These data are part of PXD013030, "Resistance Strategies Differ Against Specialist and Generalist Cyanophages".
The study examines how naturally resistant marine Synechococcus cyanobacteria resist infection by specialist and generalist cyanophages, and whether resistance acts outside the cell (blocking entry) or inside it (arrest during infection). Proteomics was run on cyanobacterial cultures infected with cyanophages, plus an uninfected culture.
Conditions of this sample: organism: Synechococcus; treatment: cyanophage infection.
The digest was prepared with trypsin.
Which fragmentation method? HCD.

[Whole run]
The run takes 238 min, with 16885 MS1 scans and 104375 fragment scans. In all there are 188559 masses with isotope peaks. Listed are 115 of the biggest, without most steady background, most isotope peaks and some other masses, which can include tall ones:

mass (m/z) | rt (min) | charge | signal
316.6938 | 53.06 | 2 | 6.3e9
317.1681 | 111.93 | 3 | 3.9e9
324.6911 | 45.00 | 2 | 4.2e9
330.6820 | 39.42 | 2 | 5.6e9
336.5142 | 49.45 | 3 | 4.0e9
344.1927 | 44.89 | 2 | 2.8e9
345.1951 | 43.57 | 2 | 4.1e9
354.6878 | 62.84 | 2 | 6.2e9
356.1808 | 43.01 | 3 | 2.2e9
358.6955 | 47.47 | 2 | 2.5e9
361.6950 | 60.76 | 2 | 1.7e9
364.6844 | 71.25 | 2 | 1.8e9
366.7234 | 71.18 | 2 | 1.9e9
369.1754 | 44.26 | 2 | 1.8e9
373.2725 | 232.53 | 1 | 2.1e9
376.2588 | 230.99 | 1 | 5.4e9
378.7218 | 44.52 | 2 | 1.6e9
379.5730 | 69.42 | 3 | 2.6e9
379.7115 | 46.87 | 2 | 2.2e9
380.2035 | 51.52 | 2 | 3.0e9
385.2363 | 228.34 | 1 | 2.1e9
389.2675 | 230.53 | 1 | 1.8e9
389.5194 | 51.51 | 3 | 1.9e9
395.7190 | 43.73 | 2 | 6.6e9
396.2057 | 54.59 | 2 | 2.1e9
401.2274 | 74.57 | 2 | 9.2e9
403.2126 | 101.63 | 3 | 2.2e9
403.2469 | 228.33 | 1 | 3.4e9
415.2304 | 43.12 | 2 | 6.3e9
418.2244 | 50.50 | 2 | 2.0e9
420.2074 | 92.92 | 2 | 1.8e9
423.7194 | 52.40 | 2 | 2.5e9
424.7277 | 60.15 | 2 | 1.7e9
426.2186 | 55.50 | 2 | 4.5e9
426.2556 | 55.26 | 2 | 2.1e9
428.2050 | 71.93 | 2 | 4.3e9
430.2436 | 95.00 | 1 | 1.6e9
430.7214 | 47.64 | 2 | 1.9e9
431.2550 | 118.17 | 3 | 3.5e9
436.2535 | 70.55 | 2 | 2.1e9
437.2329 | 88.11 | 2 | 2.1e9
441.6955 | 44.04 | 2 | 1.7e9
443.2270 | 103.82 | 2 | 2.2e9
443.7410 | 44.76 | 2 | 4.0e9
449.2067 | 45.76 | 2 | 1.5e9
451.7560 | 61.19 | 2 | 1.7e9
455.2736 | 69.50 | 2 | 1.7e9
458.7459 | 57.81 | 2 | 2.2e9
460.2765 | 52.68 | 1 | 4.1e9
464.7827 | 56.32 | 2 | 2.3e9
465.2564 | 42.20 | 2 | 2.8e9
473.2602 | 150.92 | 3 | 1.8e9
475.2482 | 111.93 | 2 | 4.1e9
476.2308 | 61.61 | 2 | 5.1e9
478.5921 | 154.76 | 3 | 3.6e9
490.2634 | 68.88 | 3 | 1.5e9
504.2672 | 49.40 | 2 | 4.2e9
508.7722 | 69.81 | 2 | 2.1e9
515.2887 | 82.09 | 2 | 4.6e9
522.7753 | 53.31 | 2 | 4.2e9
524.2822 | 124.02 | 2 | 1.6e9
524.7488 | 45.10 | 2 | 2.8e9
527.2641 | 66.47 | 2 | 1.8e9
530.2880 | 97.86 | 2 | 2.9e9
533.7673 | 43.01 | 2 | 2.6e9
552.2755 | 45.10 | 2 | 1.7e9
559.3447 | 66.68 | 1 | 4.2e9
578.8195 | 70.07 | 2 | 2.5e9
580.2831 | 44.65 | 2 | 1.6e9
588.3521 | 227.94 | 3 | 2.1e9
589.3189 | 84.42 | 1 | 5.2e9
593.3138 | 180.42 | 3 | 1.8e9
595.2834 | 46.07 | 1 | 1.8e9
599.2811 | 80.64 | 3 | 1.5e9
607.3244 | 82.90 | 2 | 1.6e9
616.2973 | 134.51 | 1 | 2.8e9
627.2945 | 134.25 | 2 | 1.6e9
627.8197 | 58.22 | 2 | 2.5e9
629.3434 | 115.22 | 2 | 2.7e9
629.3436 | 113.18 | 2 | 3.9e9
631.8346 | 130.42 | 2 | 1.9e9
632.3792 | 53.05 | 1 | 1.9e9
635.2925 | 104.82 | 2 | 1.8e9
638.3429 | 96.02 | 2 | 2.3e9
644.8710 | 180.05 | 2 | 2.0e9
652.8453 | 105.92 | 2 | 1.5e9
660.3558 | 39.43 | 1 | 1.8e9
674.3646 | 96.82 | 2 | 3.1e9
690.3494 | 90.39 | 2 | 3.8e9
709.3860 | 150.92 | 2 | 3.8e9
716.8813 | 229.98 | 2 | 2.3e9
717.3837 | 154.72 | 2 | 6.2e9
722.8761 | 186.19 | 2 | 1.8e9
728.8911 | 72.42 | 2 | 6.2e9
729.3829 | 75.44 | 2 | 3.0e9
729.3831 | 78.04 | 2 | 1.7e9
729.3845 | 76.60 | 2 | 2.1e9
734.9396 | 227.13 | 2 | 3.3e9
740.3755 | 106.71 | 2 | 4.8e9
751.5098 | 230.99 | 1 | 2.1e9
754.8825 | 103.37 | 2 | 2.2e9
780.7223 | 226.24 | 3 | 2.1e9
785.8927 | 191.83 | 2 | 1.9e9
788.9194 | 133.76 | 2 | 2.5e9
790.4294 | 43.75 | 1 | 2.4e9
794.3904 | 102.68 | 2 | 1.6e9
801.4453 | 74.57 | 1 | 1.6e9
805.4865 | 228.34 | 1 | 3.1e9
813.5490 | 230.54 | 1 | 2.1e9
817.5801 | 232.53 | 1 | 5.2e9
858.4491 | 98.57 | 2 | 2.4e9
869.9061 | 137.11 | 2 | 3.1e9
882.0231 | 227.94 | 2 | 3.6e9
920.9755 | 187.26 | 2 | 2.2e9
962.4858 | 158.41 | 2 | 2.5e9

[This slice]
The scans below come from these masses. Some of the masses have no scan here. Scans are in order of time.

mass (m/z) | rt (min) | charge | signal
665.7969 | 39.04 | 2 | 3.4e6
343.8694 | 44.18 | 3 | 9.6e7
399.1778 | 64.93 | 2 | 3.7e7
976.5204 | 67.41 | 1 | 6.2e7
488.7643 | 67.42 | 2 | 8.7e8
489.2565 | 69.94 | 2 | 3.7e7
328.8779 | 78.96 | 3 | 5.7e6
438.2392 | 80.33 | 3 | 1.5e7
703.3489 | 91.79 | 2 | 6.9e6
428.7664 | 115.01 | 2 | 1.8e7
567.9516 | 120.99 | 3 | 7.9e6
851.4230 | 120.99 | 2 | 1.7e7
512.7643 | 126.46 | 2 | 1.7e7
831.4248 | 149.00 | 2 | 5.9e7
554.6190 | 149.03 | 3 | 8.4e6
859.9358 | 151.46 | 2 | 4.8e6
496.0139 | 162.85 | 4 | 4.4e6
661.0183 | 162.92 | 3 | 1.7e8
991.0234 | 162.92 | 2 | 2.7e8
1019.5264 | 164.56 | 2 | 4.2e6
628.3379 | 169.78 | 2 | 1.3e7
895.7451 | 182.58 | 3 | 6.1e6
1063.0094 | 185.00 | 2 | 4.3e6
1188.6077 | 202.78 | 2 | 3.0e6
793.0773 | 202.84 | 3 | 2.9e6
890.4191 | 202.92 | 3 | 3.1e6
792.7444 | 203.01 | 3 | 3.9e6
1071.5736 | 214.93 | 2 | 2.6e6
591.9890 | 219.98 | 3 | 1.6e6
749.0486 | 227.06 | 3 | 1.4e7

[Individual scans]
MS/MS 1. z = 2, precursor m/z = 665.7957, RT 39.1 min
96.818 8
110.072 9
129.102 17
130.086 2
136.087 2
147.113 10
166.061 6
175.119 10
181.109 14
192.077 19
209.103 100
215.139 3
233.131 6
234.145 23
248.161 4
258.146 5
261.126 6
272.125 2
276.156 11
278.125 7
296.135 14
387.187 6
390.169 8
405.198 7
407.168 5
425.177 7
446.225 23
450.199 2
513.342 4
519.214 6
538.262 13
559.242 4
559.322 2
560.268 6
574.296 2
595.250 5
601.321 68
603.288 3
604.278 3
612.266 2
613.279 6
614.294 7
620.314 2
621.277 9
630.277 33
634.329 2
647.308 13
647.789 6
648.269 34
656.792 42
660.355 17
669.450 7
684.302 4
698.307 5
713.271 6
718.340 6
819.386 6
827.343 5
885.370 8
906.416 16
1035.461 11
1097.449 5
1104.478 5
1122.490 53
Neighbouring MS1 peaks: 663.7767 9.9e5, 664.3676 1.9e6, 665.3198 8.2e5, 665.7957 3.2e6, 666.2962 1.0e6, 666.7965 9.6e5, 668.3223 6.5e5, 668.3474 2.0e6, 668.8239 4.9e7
Annotated peaks:
147.113  y(1) +K
234.145  y(2) +S
446.225  y(4) +PD
560.268  y(5) +N
718.340  y(7) +AS
819.386  y(8) +T
906.416  y(9) +S
1035.461  y(10) +E
1122.490  y(11) +S
630.277  y(12)²⁺ +H
209.103  b(2) +AH
296.135  b(3) +S
425.177  b(4) +E
684.302  b(7) +STA
885.370  b(9) +SN
1097.449  b(11) +PD
129.102  y(1)-H2O
130.086  y(1)-NH3
1104.478  y(11)-H2O
621.277  y(12)-H2O²⁺
278.125  b(3)-H2O
407.168  b(4)-H2O
595.250  b(6)-H2O
181.109  a(2)
656.792  p-H2O²⁺
110.072  imm(H)
Likeliest peptide: AHSESTASNPDSK, confident, 99%

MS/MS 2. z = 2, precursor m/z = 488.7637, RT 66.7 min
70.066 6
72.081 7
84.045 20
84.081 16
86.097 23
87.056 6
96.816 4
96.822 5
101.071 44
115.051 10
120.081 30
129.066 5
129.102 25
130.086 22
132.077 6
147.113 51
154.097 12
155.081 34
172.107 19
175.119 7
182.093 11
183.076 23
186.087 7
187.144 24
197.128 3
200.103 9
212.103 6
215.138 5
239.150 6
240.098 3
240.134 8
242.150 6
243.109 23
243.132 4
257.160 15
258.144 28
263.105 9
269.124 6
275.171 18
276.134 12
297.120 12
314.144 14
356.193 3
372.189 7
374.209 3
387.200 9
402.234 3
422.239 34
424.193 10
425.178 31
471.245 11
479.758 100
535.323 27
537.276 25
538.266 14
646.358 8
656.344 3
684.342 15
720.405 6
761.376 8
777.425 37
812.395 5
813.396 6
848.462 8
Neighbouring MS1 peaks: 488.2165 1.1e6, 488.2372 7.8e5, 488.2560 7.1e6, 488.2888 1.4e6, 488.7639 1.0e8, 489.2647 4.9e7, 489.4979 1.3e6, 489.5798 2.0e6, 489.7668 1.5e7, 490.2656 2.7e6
Annotated peaks:
147.113  y(1) +K
275.171  y(2) +Q
422.239  y(3) +F
535.323  y(4) +L
720.405  y(6) +GQ
777.425  y(7) +G
848.462  y(8) +A
200.103  b(2) +QA
314.144  b(4) +GG
129.102  y(1)-H2O
130.086  y(1)-NH3
257.160  y(2)-H2O
258.144  y(2)-NH3
646.358  y(5)-NH3
182.093  b(2)-H2O
183.076  b(2)-NH3
240.098  b(3)-NH3
297.120  b(4)-NH3
424.193  b(5)-H2O
425.178  b(5)-NH3
537.276  b(6)-H2O
538.266  b(6)-NH3
684.342  b(7)-H2O
101.071  a(1)
172.107  a(2)
479.758  p-H2O²⁺
87.056  int GG-CO
115.051  int GG
129.066  int AG
186.087  int GQ
242.150  int QL
243.109  int GGQ
276.134  int FQ
356.193  int GGQL
84.045  imm(Q-NH3)
84.081  imm(K-NH3)
86.097  imm(L/I)
120.081  imm(F)
Likeliest peptide: QAGGQLFQK, confident, 99%

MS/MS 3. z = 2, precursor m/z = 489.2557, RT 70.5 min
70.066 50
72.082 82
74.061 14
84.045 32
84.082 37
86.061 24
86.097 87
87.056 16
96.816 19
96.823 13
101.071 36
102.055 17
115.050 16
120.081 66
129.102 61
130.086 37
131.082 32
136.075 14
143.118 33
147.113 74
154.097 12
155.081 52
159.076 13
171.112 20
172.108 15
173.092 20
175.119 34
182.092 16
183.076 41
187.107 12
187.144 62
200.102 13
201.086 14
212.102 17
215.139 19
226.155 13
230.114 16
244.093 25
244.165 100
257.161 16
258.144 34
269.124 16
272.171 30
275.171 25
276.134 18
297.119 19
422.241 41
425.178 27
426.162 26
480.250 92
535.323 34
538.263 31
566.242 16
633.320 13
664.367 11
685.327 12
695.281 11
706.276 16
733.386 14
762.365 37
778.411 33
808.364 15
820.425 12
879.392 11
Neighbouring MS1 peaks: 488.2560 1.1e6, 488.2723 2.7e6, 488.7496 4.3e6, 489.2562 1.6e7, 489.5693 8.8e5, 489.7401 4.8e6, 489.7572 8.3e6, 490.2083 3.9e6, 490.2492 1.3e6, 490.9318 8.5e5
Compared with scan 2, the neutral mass is about 0.98 Da heavier. Shared peaks include scan 2's b(2), y(1), y(2), y(3) and y(4). Shifted by that mass: scan 2's y(7) to 778.411.
Annotated peaks:
147.113  y(1) +K
275.171  y(2) +Q
422.241  y(3) +F
535.323  y(4) +L
664.367  y(5) +Q(+0.98)
778.411  y(7) +GG
200.102  b(2) +QA
129.102  y(1)-H2O
130.086  y(1)-NH3
257.161  y(2)-H2O
258.144  y(2)-NH3
182.092  b(2)-H2O
183.076  b(2)-NH3
297.119  b(4)-NH3
425.178  b(5)-H2O
426.162  b(5)-NH3
538.263  b(6)-H2O
685.327  b(7)-H2O
101.071  a(1)
172.108  a(2)
480.250  p-H2O²⁺
87.056  int GG-CO
115.050  int GG
244.093  int GGQ(+0.98)
276.134  int FQ
84.045  imm(Q-NH3)
84.082  imm(K-NH3)
86.097  imm(L/I)
120.081  imm(F)
Likeliest peptide: QAGGQ(+0.98)LFQK, confident, 99%

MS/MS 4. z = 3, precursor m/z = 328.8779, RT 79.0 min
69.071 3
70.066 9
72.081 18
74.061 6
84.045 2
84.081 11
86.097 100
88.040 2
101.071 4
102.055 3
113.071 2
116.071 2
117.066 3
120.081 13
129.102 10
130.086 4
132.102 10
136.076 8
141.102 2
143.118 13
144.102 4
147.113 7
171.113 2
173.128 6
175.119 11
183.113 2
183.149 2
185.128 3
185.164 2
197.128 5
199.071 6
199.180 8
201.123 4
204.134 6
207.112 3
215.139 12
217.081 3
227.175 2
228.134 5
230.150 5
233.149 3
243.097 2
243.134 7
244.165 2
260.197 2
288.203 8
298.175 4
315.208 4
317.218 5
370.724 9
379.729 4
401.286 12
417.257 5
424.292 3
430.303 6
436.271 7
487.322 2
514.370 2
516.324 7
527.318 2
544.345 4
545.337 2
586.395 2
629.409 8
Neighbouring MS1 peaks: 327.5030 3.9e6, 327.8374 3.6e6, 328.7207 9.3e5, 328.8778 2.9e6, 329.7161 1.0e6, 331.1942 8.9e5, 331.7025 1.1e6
Annotated peaks:
147.113  y(1) +K
74.061  y(1)²⁺
417.257  y(3) +NR
516.324  y(4) +V
629.409  y(5) +L
315.208  y(5)²⁺
379.729  y(6)²⁺ +E
436.271  y(7)²⁺ +L
227.175  b(2) +IL
129.102  y(1)-H2O
130.086  y(1)-NH3
370.724  y(6)-H2O²⁺
199.180  a(2)
215.139  int LE-CO
243.134  int LE
72.081  imm(V)
84.045  imm(E-H2O)
84.081  imm(K-NH3)
86.097  imm(L/I)
102.055  imm(E)
Likeliest peptide: ILELVNRK, confident, 99%

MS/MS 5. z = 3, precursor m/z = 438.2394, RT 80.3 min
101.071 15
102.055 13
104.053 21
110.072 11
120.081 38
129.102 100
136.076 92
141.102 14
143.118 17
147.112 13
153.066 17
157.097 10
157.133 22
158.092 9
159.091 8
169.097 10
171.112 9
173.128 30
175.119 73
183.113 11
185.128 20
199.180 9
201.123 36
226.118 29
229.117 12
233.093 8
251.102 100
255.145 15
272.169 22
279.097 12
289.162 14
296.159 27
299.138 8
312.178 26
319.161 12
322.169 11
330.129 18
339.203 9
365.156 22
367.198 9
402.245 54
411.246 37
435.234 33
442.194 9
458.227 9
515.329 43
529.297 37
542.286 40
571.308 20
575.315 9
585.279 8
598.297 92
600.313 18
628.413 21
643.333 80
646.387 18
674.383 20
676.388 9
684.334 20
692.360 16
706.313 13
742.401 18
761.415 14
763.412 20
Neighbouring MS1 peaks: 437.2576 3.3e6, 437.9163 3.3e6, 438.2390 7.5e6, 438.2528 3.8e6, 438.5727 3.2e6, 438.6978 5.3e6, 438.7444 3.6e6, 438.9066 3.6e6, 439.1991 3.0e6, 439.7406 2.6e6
Annotated peaks:
175.119  y(1) +R
312.178  y(2) +H
411.246  y(3) +V
542.286  y(4) +M
643.333  y(5) +T
322.169  y(5)²⁺
742.401  y(6) +V
600.313  y(10)²⁺
571.308  b(5)
158.092  y(1)-NH3
339.203  b(3)-H2O
330.129  int DDV
458.227  int KDDV
104.053  imm(M)
110.072  imm(H)
Likeliest peptide: IKDDVVTMVHR, confident, 99%

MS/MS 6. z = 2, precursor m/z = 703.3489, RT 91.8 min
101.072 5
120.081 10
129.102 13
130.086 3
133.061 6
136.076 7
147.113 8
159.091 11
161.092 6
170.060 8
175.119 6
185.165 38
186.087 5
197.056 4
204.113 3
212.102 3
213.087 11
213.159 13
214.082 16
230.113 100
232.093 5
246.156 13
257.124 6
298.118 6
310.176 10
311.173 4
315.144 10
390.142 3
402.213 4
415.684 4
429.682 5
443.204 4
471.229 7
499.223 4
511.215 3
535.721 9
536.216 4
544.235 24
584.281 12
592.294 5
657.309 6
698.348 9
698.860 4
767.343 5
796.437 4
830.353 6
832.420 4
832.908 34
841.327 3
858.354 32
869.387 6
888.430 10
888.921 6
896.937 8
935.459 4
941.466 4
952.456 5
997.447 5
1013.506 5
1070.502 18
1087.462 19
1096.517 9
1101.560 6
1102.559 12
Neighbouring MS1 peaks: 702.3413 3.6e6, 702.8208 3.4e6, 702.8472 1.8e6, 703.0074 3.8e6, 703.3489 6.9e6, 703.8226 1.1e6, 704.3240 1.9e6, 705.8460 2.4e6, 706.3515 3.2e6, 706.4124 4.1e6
Annotated peaks:
147.113  y(1) +K
310.176  y(2) +Y
935.459  y(7)
471.229  b(4)
657.309  b(5) +W
869.387  b(7) +PD
997.447  b(8) +Q
499.223  b(8)²⁺
1096.517  b(9) +V
129.102  y(1)-H2O
130.086  y(1)-NH3
101.072  imm(Q)
136.076  imm(Y)
159.091  imm(W)
Likeliest peptide: ARQDWPDQVYK, probable, 90%

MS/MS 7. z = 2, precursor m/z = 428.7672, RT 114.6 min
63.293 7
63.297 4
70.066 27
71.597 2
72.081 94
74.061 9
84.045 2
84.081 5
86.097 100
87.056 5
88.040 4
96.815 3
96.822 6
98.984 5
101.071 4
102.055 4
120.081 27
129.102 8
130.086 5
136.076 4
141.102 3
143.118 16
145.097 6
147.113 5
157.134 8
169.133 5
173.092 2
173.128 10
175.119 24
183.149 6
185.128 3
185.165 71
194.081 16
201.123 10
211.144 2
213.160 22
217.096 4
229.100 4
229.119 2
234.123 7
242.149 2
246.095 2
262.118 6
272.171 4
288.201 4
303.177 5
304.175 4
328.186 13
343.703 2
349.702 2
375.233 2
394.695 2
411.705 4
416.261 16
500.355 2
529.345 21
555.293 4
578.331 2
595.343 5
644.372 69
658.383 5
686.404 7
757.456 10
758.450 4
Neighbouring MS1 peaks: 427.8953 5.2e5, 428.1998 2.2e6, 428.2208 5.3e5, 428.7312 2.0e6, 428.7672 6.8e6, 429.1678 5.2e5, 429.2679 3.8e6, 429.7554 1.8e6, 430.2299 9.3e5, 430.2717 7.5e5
Annotated peaks:
175.119  y(1) +R
303.177  y(2) +Q
416.261  y(3) +L
529.345  y(4) +I
644.372  y(5) +D
757.456  y(6) +L
213.160  b(2) +VL
328.186  b(3) +D
185.165  a(2)
201.123  int LD-CO
229.119  int LD
242.149  int LQ
72.081  imm(V)
84.045  imm(Q-NH3)
86.097  imm(L/I)
88.040  imm(D)
101.071  imm(Q)
Likeliest peptide: VLDILQR, probable, 90%; else VLDLLQR, unlikely, 10%
The sequence fits with Ile and with Leu.

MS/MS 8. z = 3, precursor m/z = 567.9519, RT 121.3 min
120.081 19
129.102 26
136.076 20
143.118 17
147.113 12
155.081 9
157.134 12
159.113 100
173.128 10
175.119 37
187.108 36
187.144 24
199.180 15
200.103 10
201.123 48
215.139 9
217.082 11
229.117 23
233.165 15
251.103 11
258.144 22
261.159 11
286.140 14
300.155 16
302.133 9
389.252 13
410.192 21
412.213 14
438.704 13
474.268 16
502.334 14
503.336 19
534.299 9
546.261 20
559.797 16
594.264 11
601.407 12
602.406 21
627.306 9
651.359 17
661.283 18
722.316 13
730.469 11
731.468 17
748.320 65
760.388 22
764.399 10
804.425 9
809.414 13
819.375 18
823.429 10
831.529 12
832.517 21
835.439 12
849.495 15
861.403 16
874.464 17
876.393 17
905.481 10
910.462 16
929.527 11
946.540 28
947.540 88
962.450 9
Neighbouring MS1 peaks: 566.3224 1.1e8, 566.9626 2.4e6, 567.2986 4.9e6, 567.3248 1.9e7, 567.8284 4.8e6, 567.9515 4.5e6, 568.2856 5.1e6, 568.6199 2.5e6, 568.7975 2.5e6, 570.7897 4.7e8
Annotated peaks:
175.119  y(1) +R
546.261  y(5)
661.283  y(6) +D
748.320  y(7) +S
861.403  y(8) +I
962.450  y(9) +T
200.103  b(2) +QA
627.306  b(7)
823.429  b(9)-H2O
Likeliest peptide: QAIADAGLTISDANADR, confident, 99%

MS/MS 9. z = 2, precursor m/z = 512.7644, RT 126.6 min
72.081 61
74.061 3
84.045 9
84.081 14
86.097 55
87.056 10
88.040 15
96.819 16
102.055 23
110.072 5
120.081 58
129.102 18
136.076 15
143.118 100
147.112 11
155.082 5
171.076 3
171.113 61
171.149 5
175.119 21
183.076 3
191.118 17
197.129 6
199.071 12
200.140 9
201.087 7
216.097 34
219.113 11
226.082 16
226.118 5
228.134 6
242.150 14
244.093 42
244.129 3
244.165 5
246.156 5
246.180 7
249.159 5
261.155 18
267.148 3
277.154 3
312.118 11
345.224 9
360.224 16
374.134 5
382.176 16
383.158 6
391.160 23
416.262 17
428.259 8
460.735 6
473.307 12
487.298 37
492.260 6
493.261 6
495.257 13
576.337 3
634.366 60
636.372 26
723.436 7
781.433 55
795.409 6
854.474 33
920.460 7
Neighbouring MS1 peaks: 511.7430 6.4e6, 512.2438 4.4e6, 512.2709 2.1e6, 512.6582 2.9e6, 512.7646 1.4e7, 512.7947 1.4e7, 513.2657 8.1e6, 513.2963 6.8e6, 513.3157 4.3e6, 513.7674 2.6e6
Annotated peaks:
175.119  y(1) +R
246.156  y(2) +A
345.224  y(3) +V
416.262  y(4) +A
487.298  y(5) +A
634.366  y(6) +F
781.433  y(7) +F
244.093  b(2) +NE
391.160  b(3) +F
226.082  b(2)-H2O
374.134  b(3)-NH3
87.056  a(1)
216.097  a(2)
143.118  int AV-CO
171.113  int AV
191.118  int FA-CO
219.113  int FA
242.150  int AAV
72.081  imm(V)
84.045  imm(E-H2O)
102.055  imm(E)
120.081  imm(F)
Likeliest peptide: NEFFAAVAR, confident, 99%

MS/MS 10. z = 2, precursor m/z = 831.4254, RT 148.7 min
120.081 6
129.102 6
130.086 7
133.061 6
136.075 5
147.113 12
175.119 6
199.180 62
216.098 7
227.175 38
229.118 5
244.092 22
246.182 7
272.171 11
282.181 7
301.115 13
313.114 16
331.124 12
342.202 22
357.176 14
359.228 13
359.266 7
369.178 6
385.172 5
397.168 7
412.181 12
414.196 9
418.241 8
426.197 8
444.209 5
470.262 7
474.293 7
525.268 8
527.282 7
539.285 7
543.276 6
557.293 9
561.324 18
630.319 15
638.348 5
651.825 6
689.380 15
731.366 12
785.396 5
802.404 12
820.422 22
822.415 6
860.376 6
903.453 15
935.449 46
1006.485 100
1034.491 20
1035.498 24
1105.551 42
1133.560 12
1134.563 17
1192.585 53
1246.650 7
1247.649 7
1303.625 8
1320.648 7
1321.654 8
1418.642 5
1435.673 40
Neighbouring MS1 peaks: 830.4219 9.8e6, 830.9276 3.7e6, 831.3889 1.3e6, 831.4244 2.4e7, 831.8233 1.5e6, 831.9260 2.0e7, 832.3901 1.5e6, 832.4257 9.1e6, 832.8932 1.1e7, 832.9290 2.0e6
Annotated peaks:
147.113  y(1) +K
246.182  y(2) +V
359.266  y(3) +L
474.293  y(4) +D
561.324  y(5) +S
689.380  y(6) +Q
820.422  y(7) +M
935.449  y(8) +D
1006.485  y(9) +A
1105.551  y(10) +V
1192.585  y(11) +S
1320.648  y(12) +Q
1435.673  y(13) +D
227.175  b(2) +IL
342.202  b(3) +D
470.262  b(4) +Q
557.293  b(5) +S
129.102  y(1)-H2O
130.086  y(1)-NH3
802.404  y(7)-H2O
1303.625  y(12)-NH3
651.825  y(12)-H2O²⁺
1418.642  y(13)-NH3
539.285  b(5)-H2O
638.348  b(6)-H2O
199.180  a(2)
822.415  p-H2O²⁺
216.098  int QS
229.118  int LD
244.092  int DQ
313.114  int DQS-H2O
331.124  int DQS
357.176  int LDQ
444.209  int LDQS
1321.654  y(12) iso1
Likeliest peptide: ILDQSVADMQSDLVK, confident, 99%

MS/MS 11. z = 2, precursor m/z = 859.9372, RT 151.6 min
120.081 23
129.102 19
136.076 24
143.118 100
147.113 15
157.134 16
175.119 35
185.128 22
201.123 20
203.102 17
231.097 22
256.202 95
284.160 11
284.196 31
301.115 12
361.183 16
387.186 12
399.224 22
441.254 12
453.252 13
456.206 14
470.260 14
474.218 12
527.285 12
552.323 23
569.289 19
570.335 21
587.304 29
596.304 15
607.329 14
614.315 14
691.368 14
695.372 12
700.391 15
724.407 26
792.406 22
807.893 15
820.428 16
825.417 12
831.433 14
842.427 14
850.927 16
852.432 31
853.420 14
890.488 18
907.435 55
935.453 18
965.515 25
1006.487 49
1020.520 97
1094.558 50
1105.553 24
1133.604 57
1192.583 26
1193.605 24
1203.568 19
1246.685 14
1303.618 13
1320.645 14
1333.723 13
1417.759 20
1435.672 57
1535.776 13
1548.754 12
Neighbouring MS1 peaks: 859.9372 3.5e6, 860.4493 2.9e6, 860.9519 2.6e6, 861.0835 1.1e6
Compared with scan 10, this peptide measures about 57.02 Da heavier. Shared peaks include scan 10's y(1), y(7), y(8), y(9), y(10), y(11), y(12) and y(13). Moved by the same mass: scan 10's b(2) to 284.196, b(3) to 399.224, b(4) to 527.285, b(5) to 614.315.
Annotated peaks:
147.113  y(1) +K
820.428  y(7)
935.453  y(8) +D
1006.487  y(9) +A
1105.553  y(10) +V
1192.583  y(11) +S
1320.645  y(12) +Q
1435.672  y(13) +D
1548.754  y(14) +L
284.196  b(2) +(+57.02)-IL
399.224  b(3) +D
527.285  b(4) +Q
614.315  b(5) +S
129.102  y(1)-H2O
1303.618  y(12)-NH3
596.304  b(5)-H2O
695.372  b(6)-H2O
143.118  a(1)
256.202  a(2)
850.927  p-H2O²⁺
Likeliest peptide: (+57.02)-ILDQSVADMQSDLVK, likely, 80%

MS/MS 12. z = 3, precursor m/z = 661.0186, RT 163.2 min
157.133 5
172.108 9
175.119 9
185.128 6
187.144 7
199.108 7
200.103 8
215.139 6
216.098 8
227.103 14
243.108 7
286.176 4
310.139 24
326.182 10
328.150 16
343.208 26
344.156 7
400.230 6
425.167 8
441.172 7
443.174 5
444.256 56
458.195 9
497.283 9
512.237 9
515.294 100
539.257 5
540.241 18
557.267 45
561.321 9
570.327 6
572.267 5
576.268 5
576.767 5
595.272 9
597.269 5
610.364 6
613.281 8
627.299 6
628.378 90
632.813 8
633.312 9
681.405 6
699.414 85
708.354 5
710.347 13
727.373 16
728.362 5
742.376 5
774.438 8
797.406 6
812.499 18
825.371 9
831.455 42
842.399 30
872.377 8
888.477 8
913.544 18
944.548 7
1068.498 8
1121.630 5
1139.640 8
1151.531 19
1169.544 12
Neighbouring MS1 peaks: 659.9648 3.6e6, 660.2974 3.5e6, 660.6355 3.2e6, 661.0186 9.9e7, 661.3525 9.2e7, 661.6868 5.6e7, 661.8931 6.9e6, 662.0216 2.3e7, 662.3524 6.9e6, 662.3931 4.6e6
Annotated peaks:
175.119  y(1) +R
343.208  y(3) +PA
172.108  y(3)²⁺
444.256  y(4) +T
515.294  y(5) +A
628.378  y(6) +L
699.414  y(7) +A
812.499  y(8) +L
913.544  y(9) +T
1139.640  y(11) +PE
570.327  y(11)²⁺
216.098  b(2) +TN
344.156  b(3) +Q
458.195  b(4) +N
557.267  b(5) +V
727.373  b(7) +GL
842.399  b(8) +D
1068.498  b(10) +PE
1169.544  b(11) +T
326.182  y(3)-NH3
497.283  y(5)-H2O
610.364  y(6)-H2O
681.405  y(7)-H2O
1121.630  y(11)-H2O
561.321  y(11)-H2O²⁺
441.172  b(4)-NH3
539.257  b(5)-H2O
540.241  b(5)-NH3
710.347  b(7)-NH3
825.371  b(8)-NH3
1151.531  b(11)-H2O
157.133  int LA-CO
185.128  int LA
187.144  int TL-CO
199.108  int TP
215.139  int TL
227.103  int PE
243.108  int NQ
286.176  int TLA
310.139  int PET-H2O
328.150  int PET
443.174  int DPET
Likeliest peptide: TNQNVGLDPETLALATPAR, confident, 99%

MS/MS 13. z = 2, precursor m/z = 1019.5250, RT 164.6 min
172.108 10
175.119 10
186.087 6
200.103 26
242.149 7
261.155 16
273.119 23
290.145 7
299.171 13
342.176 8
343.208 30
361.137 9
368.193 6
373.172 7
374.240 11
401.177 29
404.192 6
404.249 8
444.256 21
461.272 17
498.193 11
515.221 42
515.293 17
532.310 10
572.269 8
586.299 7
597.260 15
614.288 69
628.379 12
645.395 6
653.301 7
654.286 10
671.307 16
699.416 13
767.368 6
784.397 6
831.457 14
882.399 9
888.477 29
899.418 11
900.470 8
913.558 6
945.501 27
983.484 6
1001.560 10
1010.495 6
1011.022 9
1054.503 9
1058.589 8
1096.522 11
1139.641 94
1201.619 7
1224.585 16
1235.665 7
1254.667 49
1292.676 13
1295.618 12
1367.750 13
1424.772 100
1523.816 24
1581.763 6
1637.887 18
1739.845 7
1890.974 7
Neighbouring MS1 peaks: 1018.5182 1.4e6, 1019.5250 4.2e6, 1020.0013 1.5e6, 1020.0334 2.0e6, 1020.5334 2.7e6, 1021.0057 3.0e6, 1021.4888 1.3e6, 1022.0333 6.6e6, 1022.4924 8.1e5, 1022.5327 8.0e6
Annotated peaks: -
Likeliest peptide: none found

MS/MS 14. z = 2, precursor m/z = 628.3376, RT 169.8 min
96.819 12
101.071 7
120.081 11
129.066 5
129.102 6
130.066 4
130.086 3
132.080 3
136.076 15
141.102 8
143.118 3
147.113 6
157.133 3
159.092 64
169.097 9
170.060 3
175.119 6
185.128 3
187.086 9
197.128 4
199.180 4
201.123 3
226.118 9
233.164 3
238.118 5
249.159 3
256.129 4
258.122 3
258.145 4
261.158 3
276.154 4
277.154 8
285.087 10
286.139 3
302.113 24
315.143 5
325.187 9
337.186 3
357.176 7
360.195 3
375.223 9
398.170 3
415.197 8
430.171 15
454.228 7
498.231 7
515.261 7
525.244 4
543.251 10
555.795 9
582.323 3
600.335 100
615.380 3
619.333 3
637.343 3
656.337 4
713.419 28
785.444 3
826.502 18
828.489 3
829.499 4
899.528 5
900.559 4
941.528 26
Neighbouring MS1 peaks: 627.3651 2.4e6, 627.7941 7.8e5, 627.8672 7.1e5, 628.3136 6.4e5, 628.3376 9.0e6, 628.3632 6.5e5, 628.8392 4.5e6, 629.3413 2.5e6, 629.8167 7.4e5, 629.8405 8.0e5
Annotated peaks:
147.113  y(1) +K
276.154  y(2) +E
375.223  y(3) +V
600.335  y(5) +PQ
713.419  y(6) +I
826.502  y(7) +L
941.528  y(8) +D
129.066  b(2) +GA
315.143  b(3) +W
430.171  b(4) +D
543.251  b(5) +L
656.337  b(6) +I
129.102  y(1)-H2O
130.086  y(1)-NH3
258.145  y(2)-H2O
582.323  y(5)-H2O
555.795  y(9)-NH3²⁺
525.244  b(5)-H2O
101.071  a(2)
515.261  a(5)
619.333  p-H2O²⁺
226.118  int PQ
258.122  int AW
302.113  int WD
325.187  int PQV
357.176  int QVE
415.197  int WDL
454.228  int PQVE
159.092  imm(W)
Likeliest peptide: GAWDLIPQVEK, confident, 99%

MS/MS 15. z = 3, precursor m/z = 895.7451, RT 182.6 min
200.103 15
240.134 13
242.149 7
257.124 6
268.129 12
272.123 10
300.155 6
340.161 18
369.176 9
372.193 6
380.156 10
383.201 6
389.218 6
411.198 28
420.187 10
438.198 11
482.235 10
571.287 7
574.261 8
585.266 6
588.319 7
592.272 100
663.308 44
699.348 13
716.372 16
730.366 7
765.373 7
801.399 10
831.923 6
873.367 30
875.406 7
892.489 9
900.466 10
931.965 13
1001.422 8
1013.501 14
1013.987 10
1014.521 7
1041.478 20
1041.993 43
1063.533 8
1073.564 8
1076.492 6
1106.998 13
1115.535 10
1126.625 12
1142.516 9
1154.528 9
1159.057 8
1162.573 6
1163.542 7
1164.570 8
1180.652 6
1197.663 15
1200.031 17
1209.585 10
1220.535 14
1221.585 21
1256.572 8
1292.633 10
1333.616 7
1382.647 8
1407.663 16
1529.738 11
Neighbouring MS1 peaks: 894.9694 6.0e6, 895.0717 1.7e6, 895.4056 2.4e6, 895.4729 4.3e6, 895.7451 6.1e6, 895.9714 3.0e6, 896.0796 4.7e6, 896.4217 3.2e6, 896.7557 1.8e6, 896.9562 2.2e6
Annotated peaks:
1162.573  y(10)
1382.647  y(12) +GY
1041.478  y(19)²⁺
1106.998  y(20)²⁺ +M
1142.516  y(21)²⁺ +A
1200.031  y(22)²⁺ +D
1256.572  y(23)²⁺ +I
585.266  b(6)-H2O
Likeliest peptide: TAIDAMGTAEGFHGYGPEQGYGWLR via the M+1 peak, probable, 90%

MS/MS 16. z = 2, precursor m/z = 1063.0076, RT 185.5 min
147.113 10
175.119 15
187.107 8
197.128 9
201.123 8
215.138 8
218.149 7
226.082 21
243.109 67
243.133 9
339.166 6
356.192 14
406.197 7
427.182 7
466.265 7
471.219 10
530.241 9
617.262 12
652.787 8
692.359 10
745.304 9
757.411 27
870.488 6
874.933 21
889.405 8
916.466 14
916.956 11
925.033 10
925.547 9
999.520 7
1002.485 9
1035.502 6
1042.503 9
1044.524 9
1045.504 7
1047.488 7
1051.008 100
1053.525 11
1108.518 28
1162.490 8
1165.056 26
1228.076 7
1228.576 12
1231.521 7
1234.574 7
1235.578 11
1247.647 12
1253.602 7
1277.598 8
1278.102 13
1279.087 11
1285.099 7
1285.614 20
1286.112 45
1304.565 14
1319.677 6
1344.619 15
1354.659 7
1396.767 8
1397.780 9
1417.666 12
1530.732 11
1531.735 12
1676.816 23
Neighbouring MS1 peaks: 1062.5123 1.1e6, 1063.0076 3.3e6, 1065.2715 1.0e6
Annotated peaks: -
Likeliest peptide: unknown

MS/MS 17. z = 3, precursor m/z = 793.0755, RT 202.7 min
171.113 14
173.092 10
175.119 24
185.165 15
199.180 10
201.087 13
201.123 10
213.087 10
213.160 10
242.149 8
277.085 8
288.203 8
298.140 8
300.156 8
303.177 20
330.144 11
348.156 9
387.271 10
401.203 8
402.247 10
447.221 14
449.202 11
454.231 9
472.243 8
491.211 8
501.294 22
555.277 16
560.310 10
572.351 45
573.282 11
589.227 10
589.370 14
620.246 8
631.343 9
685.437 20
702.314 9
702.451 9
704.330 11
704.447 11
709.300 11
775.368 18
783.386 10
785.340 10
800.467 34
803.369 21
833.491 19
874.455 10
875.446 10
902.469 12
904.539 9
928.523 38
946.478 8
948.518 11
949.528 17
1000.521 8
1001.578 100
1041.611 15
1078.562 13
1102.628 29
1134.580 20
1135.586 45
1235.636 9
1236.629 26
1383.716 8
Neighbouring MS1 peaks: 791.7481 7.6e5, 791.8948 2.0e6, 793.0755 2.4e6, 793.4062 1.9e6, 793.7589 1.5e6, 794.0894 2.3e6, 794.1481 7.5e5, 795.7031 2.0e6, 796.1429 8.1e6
Annotated peaks:
175.119  y(1) +R
387.271  y(3) +LV
704.447  y(6) +AFV
833.491  y(7) +E
1001.578  y(9) +PA
501.294  y(9)²⁺
1102.628  y(10) +T
902.469  y(16)²⁺
171.113  b(2) +GL
300.156  b(3) +E
401.203  b(4) +T
472.243  b(5) +A
454.231  b(5)-H2O
555.277  b(6)-H2O
298.140  int PAE
330.144  int EAF-H2O
348.156  int EAF
447.221  int EAFV
589.227  int PDTM(+15.99)Q
702.314  int PDTM(+15.99)QL
Likeliest peptide: GLETATPDTM(+15.99)QLTPAEAFVLVR via the M+1 peak, probable, 95%

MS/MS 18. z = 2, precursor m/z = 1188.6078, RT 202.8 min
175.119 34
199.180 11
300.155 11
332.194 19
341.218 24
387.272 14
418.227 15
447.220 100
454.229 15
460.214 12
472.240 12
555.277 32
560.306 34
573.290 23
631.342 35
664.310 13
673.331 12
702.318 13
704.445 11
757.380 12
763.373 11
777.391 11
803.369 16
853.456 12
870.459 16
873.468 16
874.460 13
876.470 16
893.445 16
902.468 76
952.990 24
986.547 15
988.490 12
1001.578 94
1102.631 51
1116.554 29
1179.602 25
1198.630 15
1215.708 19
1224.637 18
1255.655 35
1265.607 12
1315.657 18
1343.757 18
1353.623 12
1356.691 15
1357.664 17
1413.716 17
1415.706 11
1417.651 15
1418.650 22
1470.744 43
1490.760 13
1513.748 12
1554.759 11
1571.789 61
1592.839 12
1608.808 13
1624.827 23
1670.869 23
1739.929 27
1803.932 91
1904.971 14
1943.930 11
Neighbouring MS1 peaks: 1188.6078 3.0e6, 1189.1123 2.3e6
Annotated peaks:
175.119  y(1) +R
387.272  y(3) +LV
704.445  y(6) +AFV
1001.578  y(9) +PAE
1102.631  y(10) +T
1215.708  y(11) +L
1343.757  y(12) +Q
1803.932  y(16)
902.468  y(16)²⁺
1904.971  y(17) +T
952.990  y(17)²⁺
300.155  b(3) +GLE
472.240  b(5) +TA
573.290  b(6) +T
1739.929  y(16)-CH4SO
454.229  b(5)-H2O
555.277  b(6)-H2O
1179.602  p-H2O²⁺
Likeliest peptide: GLETATPDTM(+15.99)QLTPAEAFVLVR, probable, 90%

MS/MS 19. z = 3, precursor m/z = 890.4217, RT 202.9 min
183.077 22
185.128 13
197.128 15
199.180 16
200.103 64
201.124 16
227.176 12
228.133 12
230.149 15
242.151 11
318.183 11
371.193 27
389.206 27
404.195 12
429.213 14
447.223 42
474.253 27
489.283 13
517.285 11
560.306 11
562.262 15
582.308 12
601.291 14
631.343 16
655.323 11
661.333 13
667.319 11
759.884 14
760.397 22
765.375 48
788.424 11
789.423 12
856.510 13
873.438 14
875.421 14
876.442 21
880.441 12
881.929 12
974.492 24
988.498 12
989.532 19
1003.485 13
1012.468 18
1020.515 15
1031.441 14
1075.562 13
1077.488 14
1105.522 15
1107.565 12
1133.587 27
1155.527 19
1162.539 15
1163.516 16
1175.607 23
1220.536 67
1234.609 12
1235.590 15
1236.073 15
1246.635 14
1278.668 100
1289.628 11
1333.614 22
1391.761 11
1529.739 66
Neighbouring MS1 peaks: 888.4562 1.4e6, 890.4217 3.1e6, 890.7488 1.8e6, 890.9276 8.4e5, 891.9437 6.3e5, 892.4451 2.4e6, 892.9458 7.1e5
Annotated peaks:
562.262  y(4)
661.333  y(5) +V
760.397  y(6) +V
875.421  y(7) +D
1003.485  y(8) +Q
1163.516  y(9) +C(+57.02)
1220.536  y(10) +G
1333.614  y(11) +I
667.319  y(11)²⁺
1529.739  y(13) +PV
765.375  y(13)²⁺
1012.468  y(17)²⁺
1235.590  y(21)²⁺
200.103  b(2) +AQ
404.195  b(4) +FG
517.285  b(5) +I
429.213  y(7)-H2O²⁺
880.441  y(15)-H2O²⁺
183.077  b(2)-NH3
489.283  a(5)
318.183  int FGI
447.223  int FGIE
655.323  int PVIGC(+57.02)Q
Likeliest peptide: AQFGIEMDFTPVIGC(+57.02)QDVVDYHK, probable, 90%

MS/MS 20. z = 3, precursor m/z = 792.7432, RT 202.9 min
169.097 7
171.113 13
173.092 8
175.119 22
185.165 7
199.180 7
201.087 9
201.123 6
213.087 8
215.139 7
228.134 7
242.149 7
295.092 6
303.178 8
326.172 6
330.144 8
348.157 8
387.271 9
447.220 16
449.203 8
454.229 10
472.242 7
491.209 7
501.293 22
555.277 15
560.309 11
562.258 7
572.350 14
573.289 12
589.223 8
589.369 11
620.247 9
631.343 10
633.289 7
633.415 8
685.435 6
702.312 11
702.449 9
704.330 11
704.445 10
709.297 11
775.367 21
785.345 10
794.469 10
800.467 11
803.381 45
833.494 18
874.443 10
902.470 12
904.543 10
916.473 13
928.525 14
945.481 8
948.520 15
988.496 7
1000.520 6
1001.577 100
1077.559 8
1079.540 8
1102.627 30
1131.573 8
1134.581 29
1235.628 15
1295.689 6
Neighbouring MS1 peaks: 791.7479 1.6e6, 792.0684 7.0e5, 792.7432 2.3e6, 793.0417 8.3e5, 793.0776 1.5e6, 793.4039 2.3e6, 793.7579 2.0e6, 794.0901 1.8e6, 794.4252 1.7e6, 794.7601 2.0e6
The same neutral mass as scan 18, in a different charge state and at about the same time. Shared peaks include that scan's b(5), b(6), y(1), y(3), y(6), y(9), y(10) and y(16)²⁺.
Annotated peaks:
175.119  y(1) +R
387.271  y(3) +LV
633.415  y(5) +FV
704.445  y(6) +A
833.494  y(7) +E
1001.577  y(9) +PA
501.293  y(9)²⁺
1102.627  y(10) +T
902.470  y(16)²⁺
171.113  b(2) +GL
472.242  b(5) +ETA
573.289  b(6) +T
454.229  b(5)-H2O
555.277  b(6)-H2O
330.144  int EAF-H2O
348.157  int EAF
702.312  int PDTM(+15.99)QL
Likeliest peptide: GLETATPDTM(+15.99)QLTPAEAFVLVR, confident, 99%

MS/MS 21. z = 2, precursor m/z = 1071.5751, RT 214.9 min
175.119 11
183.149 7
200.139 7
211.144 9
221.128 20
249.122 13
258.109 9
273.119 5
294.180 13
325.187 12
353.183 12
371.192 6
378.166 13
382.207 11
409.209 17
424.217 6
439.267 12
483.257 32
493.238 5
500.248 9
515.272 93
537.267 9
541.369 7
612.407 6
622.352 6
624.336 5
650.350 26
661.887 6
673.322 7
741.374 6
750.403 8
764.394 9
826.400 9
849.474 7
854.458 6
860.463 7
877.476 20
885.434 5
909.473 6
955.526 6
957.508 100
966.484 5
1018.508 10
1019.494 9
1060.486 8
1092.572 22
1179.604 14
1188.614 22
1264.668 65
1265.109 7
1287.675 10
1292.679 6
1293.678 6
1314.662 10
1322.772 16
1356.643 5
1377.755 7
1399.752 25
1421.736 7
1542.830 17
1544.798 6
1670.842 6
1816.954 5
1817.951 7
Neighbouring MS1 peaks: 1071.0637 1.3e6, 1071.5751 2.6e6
Annotated peaks:
175.119  y(1) +R
515.272  y(4) +PGW
1264.668  y(11)
1377.755  y(12) +L
860.463  y(15)²⁺ +VDQ
1816.954  y(16) +P
957.508  y(17)²⁺ +P
325.187  b(3) +NLP
764.394  b(7)
877.476  b(8) +L
200.139  a(2)
294.180  int PPV
409.209  int PPVD
537.267  int PPVDQ
650.350  int PPVDQL
1817.951  y(16) iso1
Likeliest peptide: NLPPVDQLPPDIVLDPGWR via the M+1 peak, probable, 90%

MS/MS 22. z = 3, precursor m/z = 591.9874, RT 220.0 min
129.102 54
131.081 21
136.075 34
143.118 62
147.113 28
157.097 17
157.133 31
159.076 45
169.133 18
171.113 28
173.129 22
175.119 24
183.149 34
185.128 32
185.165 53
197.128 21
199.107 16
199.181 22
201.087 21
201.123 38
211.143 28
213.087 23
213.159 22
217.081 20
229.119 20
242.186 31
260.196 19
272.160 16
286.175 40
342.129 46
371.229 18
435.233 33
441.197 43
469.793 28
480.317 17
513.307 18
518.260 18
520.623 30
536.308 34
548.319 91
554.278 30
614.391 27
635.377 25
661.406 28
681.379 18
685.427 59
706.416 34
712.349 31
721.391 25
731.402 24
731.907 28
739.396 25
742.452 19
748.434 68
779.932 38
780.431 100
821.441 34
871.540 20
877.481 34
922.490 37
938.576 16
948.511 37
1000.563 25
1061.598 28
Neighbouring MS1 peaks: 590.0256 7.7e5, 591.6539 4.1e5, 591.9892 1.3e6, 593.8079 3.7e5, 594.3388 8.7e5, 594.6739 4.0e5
Annotated peaks:
435.233  y(3) +RYP
548.319  y(4) +I
661.406  y(5) +L
748.434  y(6) +S
877.481  y(7) +E
948.511  y(8) +A
1061.598  y(9) +L
159.076  b(2) +SA
272.160  b(3) +L
712.349  b(7)
731.402  y(6)-NH3
739.396  b(14)-NH3²⁺
131.081  a(2)
342.129  int PDE
441.197  int PDEV
554.278  int PDEVL
136.075  imm(Y)
Likeliest peptide: SALPDEVLAESLIRYP via the M+1 peak, confident, 99%

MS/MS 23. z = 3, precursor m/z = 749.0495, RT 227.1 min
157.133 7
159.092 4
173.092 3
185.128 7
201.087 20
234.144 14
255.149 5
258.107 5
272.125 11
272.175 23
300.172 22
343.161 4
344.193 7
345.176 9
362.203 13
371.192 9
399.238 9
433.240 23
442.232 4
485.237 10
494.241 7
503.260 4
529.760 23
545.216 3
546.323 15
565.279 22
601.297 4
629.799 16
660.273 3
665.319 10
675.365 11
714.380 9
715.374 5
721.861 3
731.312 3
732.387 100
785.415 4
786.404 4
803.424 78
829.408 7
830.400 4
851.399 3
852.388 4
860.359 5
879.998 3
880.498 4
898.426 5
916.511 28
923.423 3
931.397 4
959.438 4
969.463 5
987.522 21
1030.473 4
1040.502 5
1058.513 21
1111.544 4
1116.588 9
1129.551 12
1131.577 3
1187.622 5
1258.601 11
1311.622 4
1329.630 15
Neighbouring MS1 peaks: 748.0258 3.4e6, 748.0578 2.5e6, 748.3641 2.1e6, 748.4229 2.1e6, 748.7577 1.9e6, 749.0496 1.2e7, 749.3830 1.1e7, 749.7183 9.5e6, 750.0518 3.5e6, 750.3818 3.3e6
Annotated peaks:
234.144  y(2) +SK
362.203  y(3) +Q
433.240  y(4) +A
546.323  y(5) +L
675.365  y(6) +E
732.387  y(7) +G
803.424  y(8) +A
916.511  y(9) +I
1116.588  y(11) +EA
1187.622  y(12) +A
300.172  b(2) +WL
399.238  b(3) +V
601.297  b(5) +SD
714.380  b(6) +L
829.408  b(7) +D
1058.513  b(10) +SAA
1129.551  b(11) +A
1258.601  b(12) +E
1329.630  b(13) +A
344.193  y(3)-H2O
345.176  y(3)-NH3
173.092  y(3)-NH3²⁺
785.415  y(8)-H2O
786.404  y(8)-NH3
898.426  b(8)-H2O
969.463  b(9)-H2O
1040.502  b(10)-H2O
1111.544  b(11)-H2O
1311.622  b(13)-H2O
272.175  a(2)
157.133  int AI-CO
185.128  int AI
201.087  int AE
258.107  int AGE
272.125  int AAE
343.161  int AAAE
371.192  int IAGE
442.232  int ELAQ
159.092  imm(W)
Likeliest peptide: WLVSDLDSAAAEAIAGELAQSK, confident, 98%

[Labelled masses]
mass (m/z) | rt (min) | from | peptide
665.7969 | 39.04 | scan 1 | AHSESTASNPDSK
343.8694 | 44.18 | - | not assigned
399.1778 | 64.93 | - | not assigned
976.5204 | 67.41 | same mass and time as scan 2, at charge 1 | QAGGQLFQK
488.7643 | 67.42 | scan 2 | QAGGQLFQK
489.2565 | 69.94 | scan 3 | QAGGQ(+0.98)LFQK
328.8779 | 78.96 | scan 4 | ILELVNRK
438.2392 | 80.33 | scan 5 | IKDDVVTMVHR
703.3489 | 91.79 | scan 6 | ARQDWPDQVYK
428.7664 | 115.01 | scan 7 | VLDILQR
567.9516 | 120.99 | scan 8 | QAIADAGLTISDANADR
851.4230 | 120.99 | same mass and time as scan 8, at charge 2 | QAIADAGLTISDANADR
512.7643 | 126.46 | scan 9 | NEFFAAVAR
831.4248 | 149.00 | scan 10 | ILDQSVADMQSDLVK
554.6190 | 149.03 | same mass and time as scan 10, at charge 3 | ILDQSVADMQSDLVK
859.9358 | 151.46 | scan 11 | (+57.02)-ILDQSVADMQSDLVK (uncertain)
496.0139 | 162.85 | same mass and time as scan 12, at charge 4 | TNQNVGLDPETLALATPAR
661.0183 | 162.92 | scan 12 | TNQNVGLDPETLALATPAR
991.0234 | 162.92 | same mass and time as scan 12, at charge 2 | TNQNVGLDPETLALATPAR
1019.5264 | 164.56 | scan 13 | not assigned
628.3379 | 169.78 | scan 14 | GAWDLIPQVEK
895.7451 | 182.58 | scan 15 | TAIDAMGTAEGFHGYGPEQGYGWLR via the M+1 peak
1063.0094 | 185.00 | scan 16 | not assigned
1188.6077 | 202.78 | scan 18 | GLETATPDTM(+15.99)QLTPAEAFVLVR
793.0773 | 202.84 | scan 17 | GLETATPDTM(+15.99)QLTPAEAFVLVR via the M+1 peak
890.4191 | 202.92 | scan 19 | AQFGIEMDFTPVIGC(+57.02)QDVVDYHK
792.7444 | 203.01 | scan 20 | GLETATPDTM(+15.99)QLTPAEAFVLVR
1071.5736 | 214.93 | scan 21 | NLPPVDQLPPDIVLDPGWR via the M+1 peak
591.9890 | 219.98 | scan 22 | SALPDEVLAESLIRYP via the M+1 peak
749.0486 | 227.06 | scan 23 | WLVSDLDSAAAEAIAGELAQSK